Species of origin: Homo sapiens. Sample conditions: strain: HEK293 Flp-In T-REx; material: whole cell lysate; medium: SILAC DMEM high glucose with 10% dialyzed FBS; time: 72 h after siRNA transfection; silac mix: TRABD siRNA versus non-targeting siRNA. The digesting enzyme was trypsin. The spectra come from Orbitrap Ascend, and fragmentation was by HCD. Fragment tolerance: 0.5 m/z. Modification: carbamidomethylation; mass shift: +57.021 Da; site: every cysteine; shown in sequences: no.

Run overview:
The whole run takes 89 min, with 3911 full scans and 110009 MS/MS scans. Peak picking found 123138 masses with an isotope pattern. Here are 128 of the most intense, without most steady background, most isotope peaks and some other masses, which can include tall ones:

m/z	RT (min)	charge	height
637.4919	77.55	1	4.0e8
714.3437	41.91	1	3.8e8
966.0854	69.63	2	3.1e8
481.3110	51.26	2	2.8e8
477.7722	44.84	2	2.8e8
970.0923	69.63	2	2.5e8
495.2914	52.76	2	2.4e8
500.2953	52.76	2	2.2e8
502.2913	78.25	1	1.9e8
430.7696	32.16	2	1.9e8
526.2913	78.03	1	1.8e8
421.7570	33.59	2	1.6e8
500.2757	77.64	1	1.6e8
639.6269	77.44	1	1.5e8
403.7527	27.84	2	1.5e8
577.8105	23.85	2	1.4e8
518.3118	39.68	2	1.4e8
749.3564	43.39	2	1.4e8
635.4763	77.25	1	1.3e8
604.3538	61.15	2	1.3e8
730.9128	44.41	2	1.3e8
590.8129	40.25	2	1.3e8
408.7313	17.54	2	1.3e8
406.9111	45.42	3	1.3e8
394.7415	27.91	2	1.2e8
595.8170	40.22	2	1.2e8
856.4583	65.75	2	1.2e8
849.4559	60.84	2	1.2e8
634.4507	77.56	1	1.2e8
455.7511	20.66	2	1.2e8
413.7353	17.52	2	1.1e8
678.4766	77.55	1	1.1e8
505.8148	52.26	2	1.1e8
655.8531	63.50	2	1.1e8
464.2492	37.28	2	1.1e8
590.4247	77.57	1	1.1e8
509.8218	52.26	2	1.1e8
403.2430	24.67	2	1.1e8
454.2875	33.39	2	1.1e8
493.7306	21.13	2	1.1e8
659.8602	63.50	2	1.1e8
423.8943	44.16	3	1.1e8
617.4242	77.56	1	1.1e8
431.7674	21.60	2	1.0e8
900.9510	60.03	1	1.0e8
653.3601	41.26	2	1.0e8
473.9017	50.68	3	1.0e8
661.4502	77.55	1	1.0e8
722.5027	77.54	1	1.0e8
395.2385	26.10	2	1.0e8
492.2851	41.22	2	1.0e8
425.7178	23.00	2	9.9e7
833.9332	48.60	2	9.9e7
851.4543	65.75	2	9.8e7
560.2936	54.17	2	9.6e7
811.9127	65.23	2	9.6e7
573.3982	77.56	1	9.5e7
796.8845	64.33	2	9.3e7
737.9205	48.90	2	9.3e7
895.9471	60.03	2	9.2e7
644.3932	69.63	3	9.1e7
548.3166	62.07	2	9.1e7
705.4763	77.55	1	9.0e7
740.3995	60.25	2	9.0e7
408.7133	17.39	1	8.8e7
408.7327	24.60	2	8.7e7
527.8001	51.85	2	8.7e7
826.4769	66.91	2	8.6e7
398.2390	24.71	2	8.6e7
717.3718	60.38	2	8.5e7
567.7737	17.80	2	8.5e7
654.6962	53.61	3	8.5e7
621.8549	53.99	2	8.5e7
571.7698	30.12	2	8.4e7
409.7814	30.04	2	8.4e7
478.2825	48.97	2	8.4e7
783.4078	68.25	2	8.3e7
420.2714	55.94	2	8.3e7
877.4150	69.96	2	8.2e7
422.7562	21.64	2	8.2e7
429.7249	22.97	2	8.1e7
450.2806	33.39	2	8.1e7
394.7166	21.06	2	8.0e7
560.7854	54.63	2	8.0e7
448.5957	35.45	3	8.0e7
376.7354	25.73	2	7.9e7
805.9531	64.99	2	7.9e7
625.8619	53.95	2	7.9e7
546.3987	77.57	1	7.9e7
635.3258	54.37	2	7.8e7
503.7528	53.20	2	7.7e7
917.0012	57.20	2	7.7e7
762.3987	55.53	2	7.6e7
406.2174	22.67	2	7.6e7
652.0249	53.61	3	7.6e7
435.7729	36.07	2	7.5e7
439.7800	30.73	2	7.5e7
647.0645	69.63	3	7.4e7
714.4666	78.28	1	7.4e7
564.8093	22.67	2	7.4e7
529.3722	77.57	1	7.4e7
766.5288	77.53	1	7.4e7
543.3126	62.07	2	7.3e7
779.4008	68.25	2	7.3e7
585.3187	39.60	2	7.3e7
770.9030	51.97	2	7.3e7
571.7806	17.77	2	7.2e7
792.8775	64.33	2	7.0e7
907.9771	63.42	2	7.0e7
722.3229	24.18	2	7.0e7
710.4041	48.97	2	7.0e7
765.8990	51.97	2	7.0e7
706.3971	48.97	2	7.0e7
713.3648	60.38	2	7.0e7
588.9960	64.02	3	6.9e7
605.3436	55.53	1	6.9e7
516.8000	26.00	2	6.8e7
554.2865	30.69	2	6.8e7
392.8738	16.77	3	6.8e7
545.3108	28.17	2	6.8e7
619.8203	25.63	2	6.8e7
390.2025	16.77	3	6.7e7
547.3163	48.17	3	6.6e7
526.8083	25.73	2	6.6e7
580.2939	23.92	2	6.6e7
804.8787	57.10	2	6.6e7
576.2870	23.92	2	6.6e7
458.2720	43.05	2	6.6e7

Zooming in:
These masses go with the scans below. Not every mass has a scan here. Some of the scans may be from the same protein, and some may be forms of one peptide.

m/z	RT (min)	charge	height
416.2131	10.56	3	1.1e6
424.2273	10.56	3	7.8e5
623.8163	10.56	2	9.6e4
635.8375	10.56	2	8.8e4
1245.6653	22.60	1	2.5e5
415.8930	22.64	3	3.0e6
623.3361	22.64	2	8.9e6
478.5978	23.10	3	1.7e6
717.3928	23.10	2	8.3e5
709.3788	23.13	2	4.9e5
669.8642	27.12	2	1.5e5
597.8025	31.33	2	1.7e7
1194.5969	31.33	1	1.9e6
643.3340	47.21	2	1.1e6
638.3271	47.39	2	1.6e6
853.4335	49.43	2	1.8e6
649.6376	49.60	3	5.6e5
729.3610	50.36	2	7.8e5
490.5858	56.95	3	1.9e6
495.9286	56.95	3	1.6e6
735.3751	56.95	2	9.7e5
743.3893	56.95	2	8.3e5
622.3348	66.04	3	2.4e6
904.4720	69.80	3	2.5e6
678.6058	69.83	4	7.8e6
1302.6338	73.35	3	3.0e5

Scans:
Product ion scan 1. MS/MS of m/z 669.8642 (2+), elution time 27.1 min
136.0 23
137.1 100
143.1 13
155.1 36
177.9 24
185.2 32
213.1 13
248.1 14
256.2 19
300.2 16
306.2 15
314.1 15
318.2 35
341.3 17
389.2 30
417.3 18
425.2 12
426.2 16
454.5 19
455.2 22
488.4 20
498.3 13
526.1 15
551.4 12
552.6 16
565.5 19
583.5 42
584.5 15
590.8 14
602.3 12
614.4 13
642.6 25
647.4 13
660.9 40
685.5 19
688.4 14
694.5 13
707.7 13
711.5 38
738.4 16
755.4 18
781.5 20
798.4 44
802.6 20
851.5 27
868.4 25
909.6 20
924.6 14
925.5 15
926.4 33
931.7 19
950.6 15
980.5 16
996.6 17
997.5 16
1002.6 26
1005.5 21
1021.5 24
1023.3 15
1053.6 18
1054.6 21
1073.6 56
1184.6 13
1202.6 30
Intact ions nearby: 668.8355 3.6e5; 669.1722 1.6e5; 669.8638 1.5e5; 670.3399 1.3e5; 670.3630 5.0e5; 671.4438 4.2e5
Ranked matches:
- K[+8.0142]EAAENSLVAYK[+8.0142]	firm
From: 14-3-3 protein epsilon (YWHAE, P62258)
Interpreted peaks: {"136.0": "Imm-Y", "137.1": "y1-H2O", "155.1": "y1", "248.1": "b2-H2O", "300.2": "y2-H2O", "318.2": "y2", "389.2": "y3", "488.4": "y4", "660.9": "prec-H2O²⁺", "688.4": "y6", "738.4": "b7", "802.6": "y7", "851.5": "b8", "950.6": "b9", "1002.6": "y9", "1021.5": "b10", "1073.6": "y10", "1184.6": "b11", "1202.6": "y11"}

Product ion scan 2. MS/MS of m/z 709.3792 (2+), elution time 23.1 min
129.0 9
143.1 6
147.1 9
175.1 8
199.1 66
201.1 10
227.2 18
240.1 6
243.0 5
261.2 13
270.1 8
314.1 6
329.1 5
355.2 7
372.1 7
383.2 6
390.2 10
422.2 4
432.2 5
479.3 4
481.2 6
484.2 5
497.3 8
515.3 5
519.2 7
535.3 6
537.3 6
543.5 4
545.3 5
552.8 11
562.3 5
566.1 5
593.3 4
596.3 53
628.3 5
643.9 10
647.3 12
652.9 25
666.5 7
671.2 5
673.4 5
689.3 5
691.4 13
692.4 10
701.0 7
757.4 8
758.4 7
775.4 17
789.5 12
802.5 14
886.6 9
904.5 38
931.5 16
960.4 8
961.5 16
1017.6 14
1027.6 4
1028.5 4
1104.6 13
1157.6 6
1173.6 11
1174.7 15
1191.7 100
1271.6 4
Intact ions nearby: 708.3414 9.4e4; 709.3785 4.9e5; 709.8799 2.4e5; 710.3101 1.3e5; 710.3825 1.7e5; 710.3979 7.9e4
Ranked matches:
- IISSIEQKEENK	firm
From: 14-3-3 protein epsilon (YWHAE, P62258)
Interpreted peaks: {"147.1": "y1", "199.1": "a2", "227.2": "b2", "261.2": "y2", "314.1": "b3", "383.2": "b4-H2O", "390.2": "y3", "519.2": "y4", "552.8": "y9²⁺", "596.3": "y10²⁺", "643.9": "y11-H2O²⁺", "647.3": "y5", "652.9": "y11²⁺", "757.4": "y6-H2O", "775.4": "y6", "904.5": "y7", "1017.6": "y8", "1028.5": "b9", "1104.6": "y9", "1157.6": "b10", "1173.6": "y10-H2O", "1174.7": "y10-NH3", "1191.7": "y10", "1271.6": "b11"}

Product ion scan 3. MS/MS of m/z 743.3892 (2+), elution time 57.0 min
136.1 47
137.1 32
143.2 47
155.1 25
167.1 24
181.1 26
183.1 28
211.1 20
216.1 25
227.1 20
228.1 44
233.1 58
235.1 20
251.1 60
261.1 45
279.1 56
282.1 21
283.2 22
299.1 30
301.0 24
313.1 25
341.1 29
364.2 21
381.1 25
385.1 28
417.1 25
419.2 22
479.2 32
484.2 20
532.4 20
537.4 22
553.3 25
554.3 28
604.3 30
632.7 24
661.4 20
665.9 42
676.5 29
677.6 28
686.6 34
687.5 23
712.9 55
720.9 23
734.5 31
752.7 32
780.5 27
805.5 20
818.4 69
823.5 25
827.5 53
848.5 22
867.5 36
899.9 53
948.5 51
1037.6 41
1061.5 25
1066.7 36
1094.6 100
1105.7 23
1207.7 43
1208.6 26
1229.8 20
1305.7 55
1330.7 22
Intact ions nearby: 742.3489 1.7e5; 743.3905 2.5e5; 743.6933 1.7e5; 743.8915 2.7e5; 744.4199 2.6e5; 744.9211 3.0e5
Ranked matches:
- MFIGGLSWDTSK[+8.0142]K[+8.0142]	firm
From: Heterogeneous nuclear ribonucleoprotein D-like (HNRNPDL, O14979)
Interpreted peaks: {"155.1": "y1", "251.1": "a2", "261.1": "b2-H2O", "279.1": "b2", "364.2": "a3", "479.2": "y4", "604.3": "y11²⁺", "734.5": "prec-H2O²⁺", "780.5": "y6", "867.5": "y7", "1037.6": "y9", "1094.6": "y10", "1207.7": "y11", "1208.6": "y11 isotope"}

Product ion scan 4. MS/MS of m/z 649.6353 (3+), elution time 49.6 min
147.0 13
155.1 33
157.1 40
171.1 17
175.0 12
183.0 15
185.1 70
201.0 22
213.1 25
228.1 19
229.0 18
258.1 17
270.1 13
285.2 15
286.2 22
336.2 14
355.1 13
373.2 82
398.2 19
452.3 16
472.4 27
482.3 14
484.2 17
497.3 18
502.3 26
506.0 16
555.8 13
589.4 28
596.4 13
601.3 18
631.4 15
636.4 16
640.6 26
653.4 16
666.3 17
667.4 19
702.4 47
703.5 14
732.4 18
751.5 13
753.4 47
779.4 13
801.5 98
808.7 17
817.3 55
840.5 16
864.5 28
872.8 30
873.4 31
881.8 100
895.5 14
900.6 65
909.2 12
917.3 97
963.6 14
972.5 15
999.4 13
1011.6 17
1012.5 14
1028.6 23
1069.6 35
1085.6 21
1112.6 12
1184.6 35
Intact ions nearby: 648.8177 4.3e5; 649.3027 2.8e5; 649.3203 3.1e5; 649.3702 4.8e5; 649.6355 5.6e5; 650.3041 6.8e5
Ranked matches:
- LAEQAER[+10.0083]YDEMVESMK[+8.0142]	firm
From: 14-3-3 protein epsilon (YWHAE, P62258)
Interpreted peaks: {"155.1": "y1", "157.1": "a2", "185.1": "b2", "286.2": "y2", "355.1": "y3-H2O", "373.2": "y3", "484.2": "y4-H2O", "502.3": "y4", "601.3": "y5", "653.4": "y10²⁺", "732.4": "y6", "753.4": "y12²⁺", "817.3": "y13²⁺", "881.8": "y14²⁺", "917.3": "y15²⁺"}

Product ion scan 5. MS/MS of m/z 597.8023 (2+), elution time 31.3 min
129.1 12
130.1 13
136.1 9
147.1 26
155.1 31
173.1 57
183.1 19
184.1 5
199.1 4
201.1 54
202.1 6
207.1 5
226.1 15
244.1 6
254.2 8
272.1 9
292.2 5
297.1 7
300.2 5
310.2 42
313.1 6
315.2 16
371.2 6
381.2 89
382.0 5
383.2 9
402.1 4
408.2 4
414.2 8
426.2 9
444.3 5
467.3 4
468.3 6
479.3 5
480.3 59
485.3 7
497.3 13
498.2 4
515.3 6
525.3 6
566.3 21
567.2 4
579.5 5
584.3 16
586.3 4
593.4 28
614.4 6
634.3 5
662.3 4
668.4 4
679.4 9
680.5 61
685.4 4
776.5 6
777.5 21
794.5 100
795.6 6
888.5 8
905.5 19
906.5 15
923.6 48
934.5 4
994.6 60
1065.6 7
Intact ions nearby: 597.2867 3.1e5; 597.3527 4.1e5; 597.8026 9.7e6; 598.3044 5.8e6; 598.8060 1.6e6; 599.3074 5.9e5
Ranked matches:
- EAAENSLVAYK	firm
From: 14-3-3 protein epsilon (YWHAE, P62258)
Interpreted peaks: {"129.1": "y1-H2O", "130.1": "y1-NH3", "136.1": "Imm-Y", "147.1": "y1", "173.1": "a2", "183.1": "b2-H2O", "201.1": "b2", "244.1": "a3", "254.2": "b3-H2O", "272.1": "b3", "292.2": "y2-H2O", "297.1": "y5²⁺", "310.2": "y2", "381.2": "y3", "383.2": "b4-H2O", "480.3": "y4", "497.3": "b5-H2O", "515.3": "b5", "584.3": "b6-H2O", "593.4": "y5", "662.3": "y6-H2O", "680.5": "y6", "776.5": "y7-H2O", "777.5": "y7-NH3", "794.5": "y7", "795.6": "y7 isotope", "905.5": "y8-H2O", "923.6": "y8", "994.6": "y9", "1065.6": "y10"}

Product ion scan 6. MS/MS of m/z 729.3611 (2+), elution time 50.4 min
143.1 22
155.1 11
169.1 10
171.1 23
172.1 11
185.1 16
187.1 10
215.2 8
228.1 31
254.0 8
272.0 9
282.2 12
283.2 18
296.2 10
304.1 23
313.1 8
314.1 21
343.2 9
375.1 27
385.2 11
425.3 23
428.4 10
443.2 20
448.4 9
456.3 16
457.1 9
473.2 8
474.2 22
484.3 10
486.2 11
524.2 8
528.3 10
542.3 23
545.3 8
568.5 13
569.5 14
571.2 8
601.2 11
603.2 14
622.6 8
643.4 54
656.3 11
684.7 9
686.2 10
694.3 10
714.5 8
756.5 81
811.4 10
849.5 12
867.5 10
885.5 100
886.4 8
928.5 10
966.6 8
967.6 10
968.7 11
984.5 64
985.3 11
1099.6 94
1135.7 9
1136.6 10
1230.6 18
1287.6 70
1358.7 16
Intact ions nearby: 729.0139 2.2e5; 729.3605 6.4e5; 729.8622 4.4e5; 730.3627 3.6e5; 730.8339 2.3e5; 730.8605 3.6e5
Ranked matches:
- VAGMDVELTVEER[+10.0083]	firm
From: 14-3-3 protein epsilon (YWHAE, P62258)
Interpreted peaks: {"143.1": "a2", "171.1": "b2", "185.1": "y1", "228.1": "b3", "314.1": "y2", "443.2": "y3", "456.3": "b5-H2O", "474.2": "b5", "524.2": "y4-H2O", "542.3": "y4", "545.3": "a6", "643.4": "y5", "756.5": "y6", "867.5": "y7-H2O", "885.5": "y7", "886.4": "y7 isotope", "966.6": "y8-H2O", "984.5": "y8", "1099.6": "y9", "1230.6": "y10", "1287.6": "y11", "1358.7": "y12"}

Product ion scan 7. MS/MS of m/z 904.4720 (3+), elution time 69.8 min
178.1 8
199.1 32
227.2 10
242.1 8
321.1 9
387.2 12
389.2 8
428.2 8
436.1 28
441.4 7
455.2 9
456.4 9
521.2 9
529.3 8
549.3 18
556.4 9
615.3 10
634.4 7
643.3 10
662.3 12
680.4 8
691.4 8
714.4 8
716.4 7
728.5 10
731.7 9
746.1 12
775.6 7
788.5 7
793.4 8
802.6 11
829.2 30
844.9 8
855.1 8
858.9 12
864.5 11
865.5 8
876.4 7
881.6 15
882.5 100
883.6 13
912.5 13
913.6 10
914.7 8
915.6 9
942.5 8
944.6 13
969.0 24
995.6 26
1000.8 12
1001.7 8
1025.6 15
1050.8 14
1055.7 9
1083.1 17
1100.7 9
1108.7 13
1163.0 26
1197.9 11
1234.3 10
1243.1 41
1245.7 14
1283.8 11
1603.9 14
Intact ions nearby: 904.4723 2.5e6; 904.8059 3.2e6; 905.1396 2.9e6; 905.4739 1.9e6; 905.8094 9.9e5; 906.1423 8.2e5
Ranked matches:
- LICCDILDVLDK[+8.0142]HLIPAANTGESK[+8.0142]	firm
From: 14-3-3 protein epsilon (YWHAE, P62258)
Interpreted peaks: {"199.1": "a2", "227.2": "b2", "242.1": "y2", "387.2": "b3", "428.2": "y4", "634.4": "a5", "643.3": "y6", "662.3": "b5", "691.4": "y13²⁺", "714.4": "y7", "728.5": "b19³⁺", "793.4": "b13-H2O²⁺", "802.6": "b13²⁺", "829.2": "y22³⁺", "855.1": "y16²⁺", "858.9": "b14²⁺", "864.5": "y9-H2O", "882.5": "y9", "883.6": "y9 isotope", "912.5": "y17²⁺", "915.6": "b15²⁺", "969.0": "y18²⁺", "995.6": "y10", "1025.6": "y19²⁺", "1083.1": "y20²⁺ or b19-H2O²⁺", "1108.7": "y11", "1234.3": "y22-H2O²⁺", "1243.1": "y22²⁺", "1245.7": "y12", "1603.9": "b13"}

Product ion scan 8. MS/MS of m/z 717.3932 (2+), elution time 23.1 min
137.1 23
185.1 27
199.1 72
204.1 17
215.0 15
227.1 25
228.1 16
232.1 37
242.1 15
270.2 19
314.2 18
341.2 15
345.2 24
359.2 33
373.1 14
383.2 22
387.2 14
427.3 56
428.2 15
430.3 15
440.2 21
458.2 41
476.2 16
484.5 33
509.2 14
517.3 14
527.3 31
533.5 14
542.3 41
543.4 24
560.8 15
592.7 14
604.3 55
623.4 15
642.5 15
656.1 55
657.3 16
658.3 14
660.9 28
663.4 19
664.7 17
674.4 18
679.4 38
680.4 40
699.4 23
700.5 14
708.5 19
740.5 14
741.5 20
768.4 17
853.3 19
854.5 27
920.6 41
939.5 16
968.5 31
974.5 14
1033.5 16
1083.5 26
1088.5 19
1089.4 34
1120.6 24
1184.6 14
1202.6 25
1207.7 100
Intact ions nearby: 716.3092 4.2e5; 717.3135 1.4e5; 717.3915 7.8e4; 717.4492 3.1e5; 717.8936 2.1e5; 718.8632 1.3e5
Compared with scan 2, this peptide measures about 16.03 Da heavier. Recurring here: that scan's b2 and b3. Moved by the same mass, divided by the ion's charge: scan 2's y5 to 663.4, y7 to 920.6, y8 to 1033.5, y9 to 1120.6, y9²⁺ to 560.8.
Ranked matches:
- IISSIEQK[+8.0142]EENK[+8.0142]	firm
From: 14-3-3 protein epsilon (YWHAE, P62258)
Interpreted peaks: {"137.1": "y1-H2O", "199.1": "a2", "227.1": "b2", "314.2": "b3", "383.2": "b4-H2O", "509.2": "y4-H2O", "517.3": "y8²⁺", "527.3": "y4", "560.8": "y9²⁺", "604.3": "y10²⁺", "660.9": "y11²⁺", "663.4": "y5", "708.5": "prec-H2O²⁺", "920.6": "y7", "1033.5": "y8", "1120.6": "y9", "1207.7": "y10"}

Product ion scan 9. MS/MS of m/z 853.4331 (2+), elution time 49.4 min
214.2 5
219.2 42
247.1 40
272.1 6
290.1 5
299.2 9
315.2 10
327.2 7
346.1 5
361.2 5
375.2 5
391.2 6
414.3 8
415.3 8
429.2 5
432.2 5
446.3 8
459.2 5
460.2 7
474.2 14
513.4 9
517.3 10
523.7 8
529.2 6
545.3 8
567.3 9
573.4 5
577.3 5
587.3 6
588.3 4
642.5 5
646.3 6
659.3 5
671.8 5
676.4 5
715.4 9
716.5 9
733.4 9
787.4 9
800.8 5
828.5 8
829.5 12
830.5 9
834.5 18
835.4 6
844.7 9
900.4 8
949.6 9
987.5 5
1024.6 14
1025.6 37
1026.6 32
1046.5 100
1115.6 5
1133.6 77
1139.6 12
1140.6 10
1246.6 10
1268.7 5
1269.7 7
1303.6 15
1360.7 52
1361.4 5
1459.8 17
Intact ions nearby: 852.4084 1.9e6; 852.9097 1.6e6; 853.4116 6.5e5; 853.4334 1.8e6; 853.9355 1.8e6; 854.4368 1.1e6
Ranked matches:
- VFVGGLSPDTSEEQIK	firm
From: Heterogeneous nuclear ribonucleoprotein D-like (HNRNPDL, O14979)
Interpreted peaks: {"219.2": "a2", "247.1": "b2", "346.1": "b3", "375.2": "a4", "432.2": "a5", "460.2": "b5", "517.3": "y4", "523.7": "y9²⁺", "545.3": "a6", "567.3": "y10²⁺", "573.4": "b6", "642.5": "b7-H2O", "646.3": "y5", "671.8": "y13-H2O²⁺", "715.4": "y6-H2O", "716.5": "y6-NH3", "733.4": "y6", "834.5": "y7", "835.4": "y7 isotope", "844.7": "prec-H2O²⁺", "949.6": "y8", "1046.5": "y9", "1115.6": "y10-H2O", "1133.6": "y10", "1246.6": "y11", "1303.6": "y12", "1360.7": "y13", "1459.8": "y14"}

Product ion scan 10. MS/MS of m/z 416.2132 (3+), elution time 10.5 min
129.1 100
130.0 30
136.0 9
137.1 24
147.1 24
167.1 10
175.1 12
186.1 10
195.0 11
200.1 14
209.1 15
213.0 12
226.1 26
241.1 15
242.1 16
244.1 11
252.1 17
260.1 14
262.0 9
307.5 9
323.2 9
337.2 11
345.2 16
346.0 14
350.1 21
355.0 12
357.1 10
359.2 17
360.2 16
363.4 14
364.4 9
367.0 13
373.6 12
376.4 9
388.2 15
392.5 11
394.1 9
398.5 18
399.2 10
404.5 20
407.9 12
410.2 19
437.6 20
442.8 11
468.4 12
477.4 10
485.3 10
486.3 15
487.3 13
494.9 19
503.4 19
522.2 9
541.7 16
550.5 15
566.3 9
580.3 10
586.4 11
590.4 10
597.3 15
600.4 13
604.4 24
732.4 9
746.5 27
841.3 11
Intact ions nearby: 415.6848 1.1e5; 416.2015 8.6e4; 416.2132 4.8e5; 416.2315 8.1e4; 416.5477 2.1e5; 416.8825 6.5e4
Ranked matches:
- EENKGGEDKLK	firm
From: 14-3-3 protein epsilon (YWHAE, P62258)
Interpreted peaks: {"129.1": "y1-H2O", "147.1": "y1", "241.1": "b2-H2O", "260.1": "y2", "345.2": "y6²⁺ or a3", "388.2": "y3", "503.4": "y4", "746.5": "y7"}

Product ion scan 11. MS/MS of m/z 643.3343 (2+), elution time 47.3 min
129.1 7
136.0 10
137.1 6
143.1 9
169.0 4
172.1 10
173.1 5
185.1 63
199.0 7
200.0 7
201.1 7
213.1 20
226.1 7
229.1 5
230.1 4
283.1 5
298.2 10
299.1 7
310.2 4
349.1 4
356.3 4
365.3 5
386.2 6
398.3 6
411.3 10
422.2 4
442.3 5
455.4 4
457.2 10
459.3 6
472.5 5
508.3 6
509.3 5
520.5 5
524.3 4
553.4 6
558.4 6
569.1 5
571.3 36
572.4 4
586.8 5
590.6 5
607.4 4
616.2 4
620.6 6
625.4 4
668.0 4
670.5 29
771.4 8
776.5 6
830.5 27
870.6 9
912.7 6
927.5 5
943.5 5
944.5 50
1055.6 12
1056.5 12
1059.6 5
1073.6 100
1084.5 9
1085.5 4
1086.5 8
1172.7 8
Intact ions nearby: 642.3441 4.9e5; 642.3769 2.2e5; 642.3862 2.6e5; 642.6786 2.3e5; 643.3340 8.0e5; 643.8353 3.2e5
Ranked matches:
- LVENCVCLLR[+10.0083]	firm
From: Catenin delta-1 (CTNND1, O60716)
Interpreted peaks: {"185.1": "y1", "213.1": "b2", "298.2": "y2", "411.3": "y3", "553.4": "y4-H2O", "571.3": "y4", "572.4": "y4 isotope", "586.8": "y9²⁺", "616.2": "b5", "670.5": "y5", "830.5": "y6", "927.5": "y7-NH3", "944.5": "y7", "1055.6": "y8-H2O", "1073.6": "y8", "1084.5": "b9-NH3", "1085.5": "b9-NH3 isotope", "1172.7": "y9"}

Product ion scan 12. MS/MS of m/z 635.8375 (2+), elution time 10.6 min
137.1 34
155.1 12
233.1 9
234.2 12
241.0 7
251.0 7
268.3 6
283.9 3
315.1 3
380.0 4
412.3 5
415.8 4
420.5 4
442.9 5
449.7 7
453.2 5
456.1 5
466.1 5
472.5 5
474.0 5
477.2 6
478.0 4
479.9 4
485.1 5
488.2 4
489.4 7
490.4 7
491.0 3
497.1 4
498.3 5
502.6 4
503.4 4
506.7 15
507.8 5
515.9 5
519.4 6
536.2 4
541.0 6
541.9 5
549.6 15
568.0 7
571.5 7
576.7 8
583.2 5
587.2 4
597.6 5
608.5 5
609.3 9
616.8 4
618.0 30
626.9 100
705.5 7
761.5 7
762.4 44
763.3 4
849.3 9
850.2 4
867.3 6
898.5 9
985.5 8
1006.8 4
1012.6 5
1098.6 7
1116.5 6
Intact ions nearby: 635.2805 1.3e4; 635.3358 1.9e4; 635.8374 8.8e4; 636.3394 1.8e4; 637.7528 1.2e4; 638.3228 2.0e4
Ranked matches:
- EENK[+8.0142]GGEDK[+8.0142]LK[+8.0142]	firm
From: 14-3-3 protein epsilon (YWHAE, P62258)
Interpreted peaks: {"137.1": "y1-H2O", "155.1": "y1", "241.0": "b2-H2O", "251.0": "y2-NH3", "268.3": "y2", "449.7": "y8²⁺", "506.7": "y9²⁺", "519.4": "y4", "626.9": "prec-H2O²⁺", "705.5": "y6", "762.4": "y7", "763.3": "y7 isotope", "849.3": "b8-H2O", "867.3": "b8", "898.5": "y8", "985.5": "b9-H2O", "1012.6": "y9", "1098.6": "b10-H2O", "1116.5": "b10"}

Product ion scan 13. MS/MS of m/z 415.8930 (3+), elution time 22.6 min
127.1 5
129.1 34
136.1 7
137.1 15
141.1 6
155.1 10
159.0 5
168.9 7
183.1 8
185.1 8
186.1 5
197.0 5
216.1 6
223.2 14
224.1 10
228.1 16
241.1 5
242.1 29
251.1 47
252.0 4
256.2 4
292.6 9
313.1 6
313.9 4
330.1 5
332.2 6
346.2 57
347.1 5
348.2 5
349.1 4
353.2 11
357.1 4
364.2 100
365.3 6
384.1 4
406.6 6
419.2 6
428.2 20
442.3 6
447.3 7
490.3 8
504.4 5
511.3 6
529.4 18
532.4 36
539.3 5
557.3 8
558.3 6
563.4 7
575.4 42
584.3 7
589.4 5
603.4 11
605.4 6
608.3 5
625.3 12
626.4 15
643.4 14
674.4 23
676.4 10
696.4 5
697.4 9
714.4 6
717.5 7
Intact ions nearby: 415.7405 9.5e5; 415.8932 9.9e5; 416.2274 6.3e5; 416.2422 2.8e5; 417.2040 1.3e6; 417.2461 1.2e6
Against scan 7, the neutral mass is about 1465.74 Da lighter. The peaks in common include scan 7's y2, y4, y6 and y7.
Ranked matches:
- HLIPAANTGESK[+8.0142]	firm
From: 14-3-3 protein epsilon (YWHAE, P62258)
Interpreted peaks: {"137.1": "y1-H2O", "155.1": "y1", "223.2": "a2", "242.1": "y2", "251.1": "b2", "346.2": "b3-H2O", "353.2": "y3-H2O", "364.2": "b3", "365.3": "b3 isotope", "428.2": "y4", "529.4": "y5", "532.4": "b5", "603.4": "b6", "643.4": "y6", "714.4": "y7", "717.5": "b7"}

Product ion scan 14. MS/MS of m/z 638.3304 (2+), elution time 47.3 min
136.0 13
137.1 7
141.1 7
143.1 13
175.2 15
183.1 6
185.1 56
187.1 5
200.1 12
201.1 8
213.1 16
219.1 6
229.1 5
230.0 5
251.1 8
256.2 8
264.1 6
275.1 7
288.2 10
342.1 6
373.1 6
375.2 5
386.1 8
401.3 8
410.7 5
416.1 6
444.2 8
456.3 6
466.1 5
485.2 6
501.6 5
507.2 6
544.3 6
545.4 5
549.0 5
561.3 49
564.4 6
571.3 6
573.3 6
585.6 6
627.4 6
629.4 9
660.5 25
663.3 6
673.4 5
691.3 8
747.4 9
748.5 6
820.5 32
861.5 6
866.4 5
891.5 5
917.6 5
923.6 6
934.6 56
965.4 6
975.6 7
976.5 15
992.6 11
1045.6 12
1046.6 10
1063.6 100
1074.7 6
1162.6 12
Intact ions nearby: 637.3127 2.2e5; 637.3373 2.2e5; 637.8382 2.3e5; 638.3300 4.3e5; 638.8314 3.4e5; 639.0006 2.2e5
Against scan 11, this peptide measures about 10.01 Da lighter. Shared peaks include that scan's b2. Moved by the same mass: that scan's y1 to 175.2, y2 to 288.2, y3 to 401.3, y4 to 561.3, y5 to 660.5.
Ranked matches:
- LVENCVCLLR	firm
From: Catenin delta-1 (CTNND1, O60716)
Interpreted peaks: {"175.2": "y1", "185.1": "a2", "213.1": "b2", "288.2": "y2", "342.1": "b3", "401.3": "y3", "456.3": "b4", "544.3": "y4-NH3", "561.3": "y4", "629.4": "prec-H2O²⁺", "660.5": "y5", "820.5": "y6", "917.6": "y7-NH3", "934.6": "y7", "1045.6": "y8-H2O", "1063.6": "y8", "1162.6": "y9"}

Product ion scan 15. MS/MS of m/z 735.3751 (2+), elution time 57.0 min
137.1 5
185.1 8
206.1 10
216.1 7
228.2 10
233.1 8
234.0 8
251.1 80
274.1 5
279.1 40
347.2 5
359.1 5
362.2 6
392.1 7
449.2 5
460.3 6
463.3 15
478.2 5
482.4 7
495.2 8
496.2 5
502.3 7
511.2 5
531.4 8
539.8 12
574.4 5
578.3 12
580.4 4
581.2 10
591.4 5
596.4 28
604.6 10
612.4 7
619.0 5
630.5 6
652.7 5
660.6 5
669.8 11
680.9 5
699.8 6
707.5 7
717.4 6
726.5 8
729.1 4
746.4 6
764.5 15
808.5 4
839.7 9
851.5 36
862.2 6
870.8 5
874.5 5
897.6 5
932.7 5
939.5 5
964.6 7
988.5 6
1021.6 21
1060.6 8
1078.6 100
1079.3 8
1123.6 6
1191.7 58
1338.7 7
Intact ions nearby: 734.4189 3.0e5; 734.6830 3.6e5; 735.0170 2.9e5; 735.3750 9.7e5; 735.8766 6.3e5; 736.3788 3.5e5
Against scan 3, the neutral mass is about 16.03 Da lighter. The peaks in common include that scan's b2. Shifted by that mass: that scan's y4 to 463.3, y6 to 764.5, y7 to 851.5, y9 to 1021.6, y10 to 1078.6.
Ranked matches:
- MFIGGLSWDTSKK	firm
From: Heterogeneous nuclear ribonucleoprotein D-like (HNRNPDL, O14979)
Interpreted peaks: {"251.1": "a2", "279.1": "b2", "362.2": "y3", "392.1": "b3", "449.2": "b4", "463.3": "y4", "539.8": "y10²⁺", "578.3": "y5", "591.4": "a6", "596.4": "y11²⁺", "669.8": "y12²⁺", "726.5": "prec-H2O²⁺", "746.4": "y6-H2O", "764.5": "y6", "851.5": "y7", "874.5": "b8-H2O", "964.6": "y8", "1021.6": "y9", "1060.6": "y10-H2O", "1078.6": "y10", "1191.7": "y11", "1338.7": "y12"}

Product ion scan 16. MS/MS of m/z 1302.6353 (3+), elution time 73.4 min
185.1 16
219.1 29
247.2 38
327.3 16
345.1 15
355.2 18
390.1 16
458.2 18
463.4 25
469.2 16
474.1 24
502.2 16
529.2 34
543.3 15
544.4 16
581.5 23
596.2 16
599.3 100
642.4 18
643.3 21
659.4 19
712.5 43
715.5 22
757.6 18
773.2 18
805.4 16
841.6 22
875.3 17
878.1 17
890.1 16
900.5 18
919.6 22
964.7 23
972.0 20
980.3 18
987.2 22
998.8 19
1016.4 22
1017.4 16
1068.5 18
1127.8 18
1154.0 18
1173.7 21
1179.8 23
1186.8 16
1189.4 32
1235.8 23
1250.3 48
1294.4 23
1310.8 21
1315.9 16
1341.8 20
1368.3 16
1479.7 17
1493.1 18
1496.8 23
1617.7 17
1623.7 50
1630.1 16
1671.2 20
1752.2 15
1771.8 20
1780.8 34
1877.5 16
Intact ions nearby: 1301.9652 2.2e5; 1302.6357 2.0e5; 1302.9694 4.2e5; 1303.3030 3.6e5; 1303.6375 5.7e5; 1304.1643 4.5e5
Ranked matches:
- VFVGGLSPDTSEEQIK[+8.0142]EYFGAFGEIENIELPMDTK[+8.0142]	good
From: Heterogeneous nuclear ribonucleoprotein D-like (HNRNPDL, O14979)
Interpreted peaks: {"247.2": "b2", "502.2": "y4", "599.3": "y5", "642.4": "b7-H2O", "712.5": "y6", "757.6": "b8", "841.6": "y7", "1068.5": "y9 or b19²⁺", "1310.8": "y11", "1479.7": "y13-NH3", "1496.8": "y13", "1623.7": "y28²⁺", "1780.8": "y32²⁺"}

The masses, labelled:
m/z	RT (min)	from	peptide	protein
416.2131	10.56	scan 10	EENKGGEDKLK	YWHAE
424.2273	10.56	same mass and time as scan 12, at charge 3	EENK[+8.0142]GGEDK[+8.0142]LK[+8.0142]	YWHAE
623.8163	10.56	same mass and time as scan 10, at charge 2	EENKGGEDKLK	YWHAE
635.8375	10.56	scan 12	EENK[+8.0142]GGEDK[+8.0142]LK[+8.0142]	YWHAE
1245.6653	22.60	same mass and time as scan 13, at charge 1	HLIPAANTGESK[+8.0142]	YWHAE
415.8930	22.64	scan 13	HLIPAANTGESK[+8.0142]	YWHAE
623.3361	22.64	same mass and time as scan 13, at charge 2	HLIPAANTGESK[+8.0142]	YWHAE
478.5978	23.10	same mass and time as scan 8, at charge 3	IISSIEQK[+8.0142]EENK[+8.0142]	YWHAE
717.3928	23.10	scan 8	IISSIEQK[+8.0142]EENK[+8.0142]	YWHAE
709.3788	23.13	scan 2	IISSIEQKEENK	YWHAE
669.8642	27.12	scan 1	K[+8.0142]EAAENSLVAYK[+8.0142]	YWHAE
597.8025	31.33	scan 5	EAAENSLVAYK	YWHAE
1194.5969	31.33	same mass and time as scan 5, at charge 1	EAAENSLVAYK	YWHAE
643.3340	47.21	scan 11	LVENCVCLLR[+10.0083]	CTNND1
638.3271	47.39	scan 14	LVENCVCLLR	CTNND1
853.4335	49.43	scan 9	VFVGGLSPDTSEEQIK	HNRNPDL
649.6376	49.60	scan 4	LAEQAER[+10.0083]YDEMVESMK[+8.0142]	YWHAE
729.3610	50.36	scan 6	VAGMDVELTVEER[+10.0083]	YWHAE
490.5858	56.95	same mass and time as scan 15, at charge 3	MFIGGLSWDTSKK	HNRNPDL
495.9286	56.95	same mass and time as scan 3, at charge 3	MFIGGLSWDTSK[+8.0142]K[+8.0142]	HNRNPDL
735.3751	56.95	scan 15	MFIGGLSWDTSKK	HNRNPDL
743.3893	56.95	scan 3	MFIGGLSWDTSK[+8.0142]K[+8.0142]	HNRNPDL
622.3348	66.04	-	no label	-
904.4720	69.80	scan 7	LICCDILDVLDK[+8.0142]HLIPAANTGESK[+8.0142]	YWHAE
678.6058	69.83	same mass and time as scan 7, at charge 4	LICCDILDVLDK[+8.0142]HLIPAANTGESK[+8.0142]	YWHAE
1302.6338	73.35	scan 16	VFVGGLSPDTSEEQIK[+8.0142]EYFGAFGEIENIELPMDTK[+8.0142]	HNRNPDL

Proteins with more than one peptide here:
- Scans 1, 2, 4, 5, 6, 7, 8, 10, 12 and 13: 8 peptides of 14-3-3 protein epsilon (YWHAE, P62258). These scans cover residues 13-28, 30-42, 62-80, 95-118 and 142-153 of its 255 residues.
- Scans 3, 9, 15 and 16: 3 peptides of Heterogeneous nuclear ribonucleoprotein D-like (HNRNPDL, O14979). These scans cover residues 150-162 and 235-269 of its 420 residues.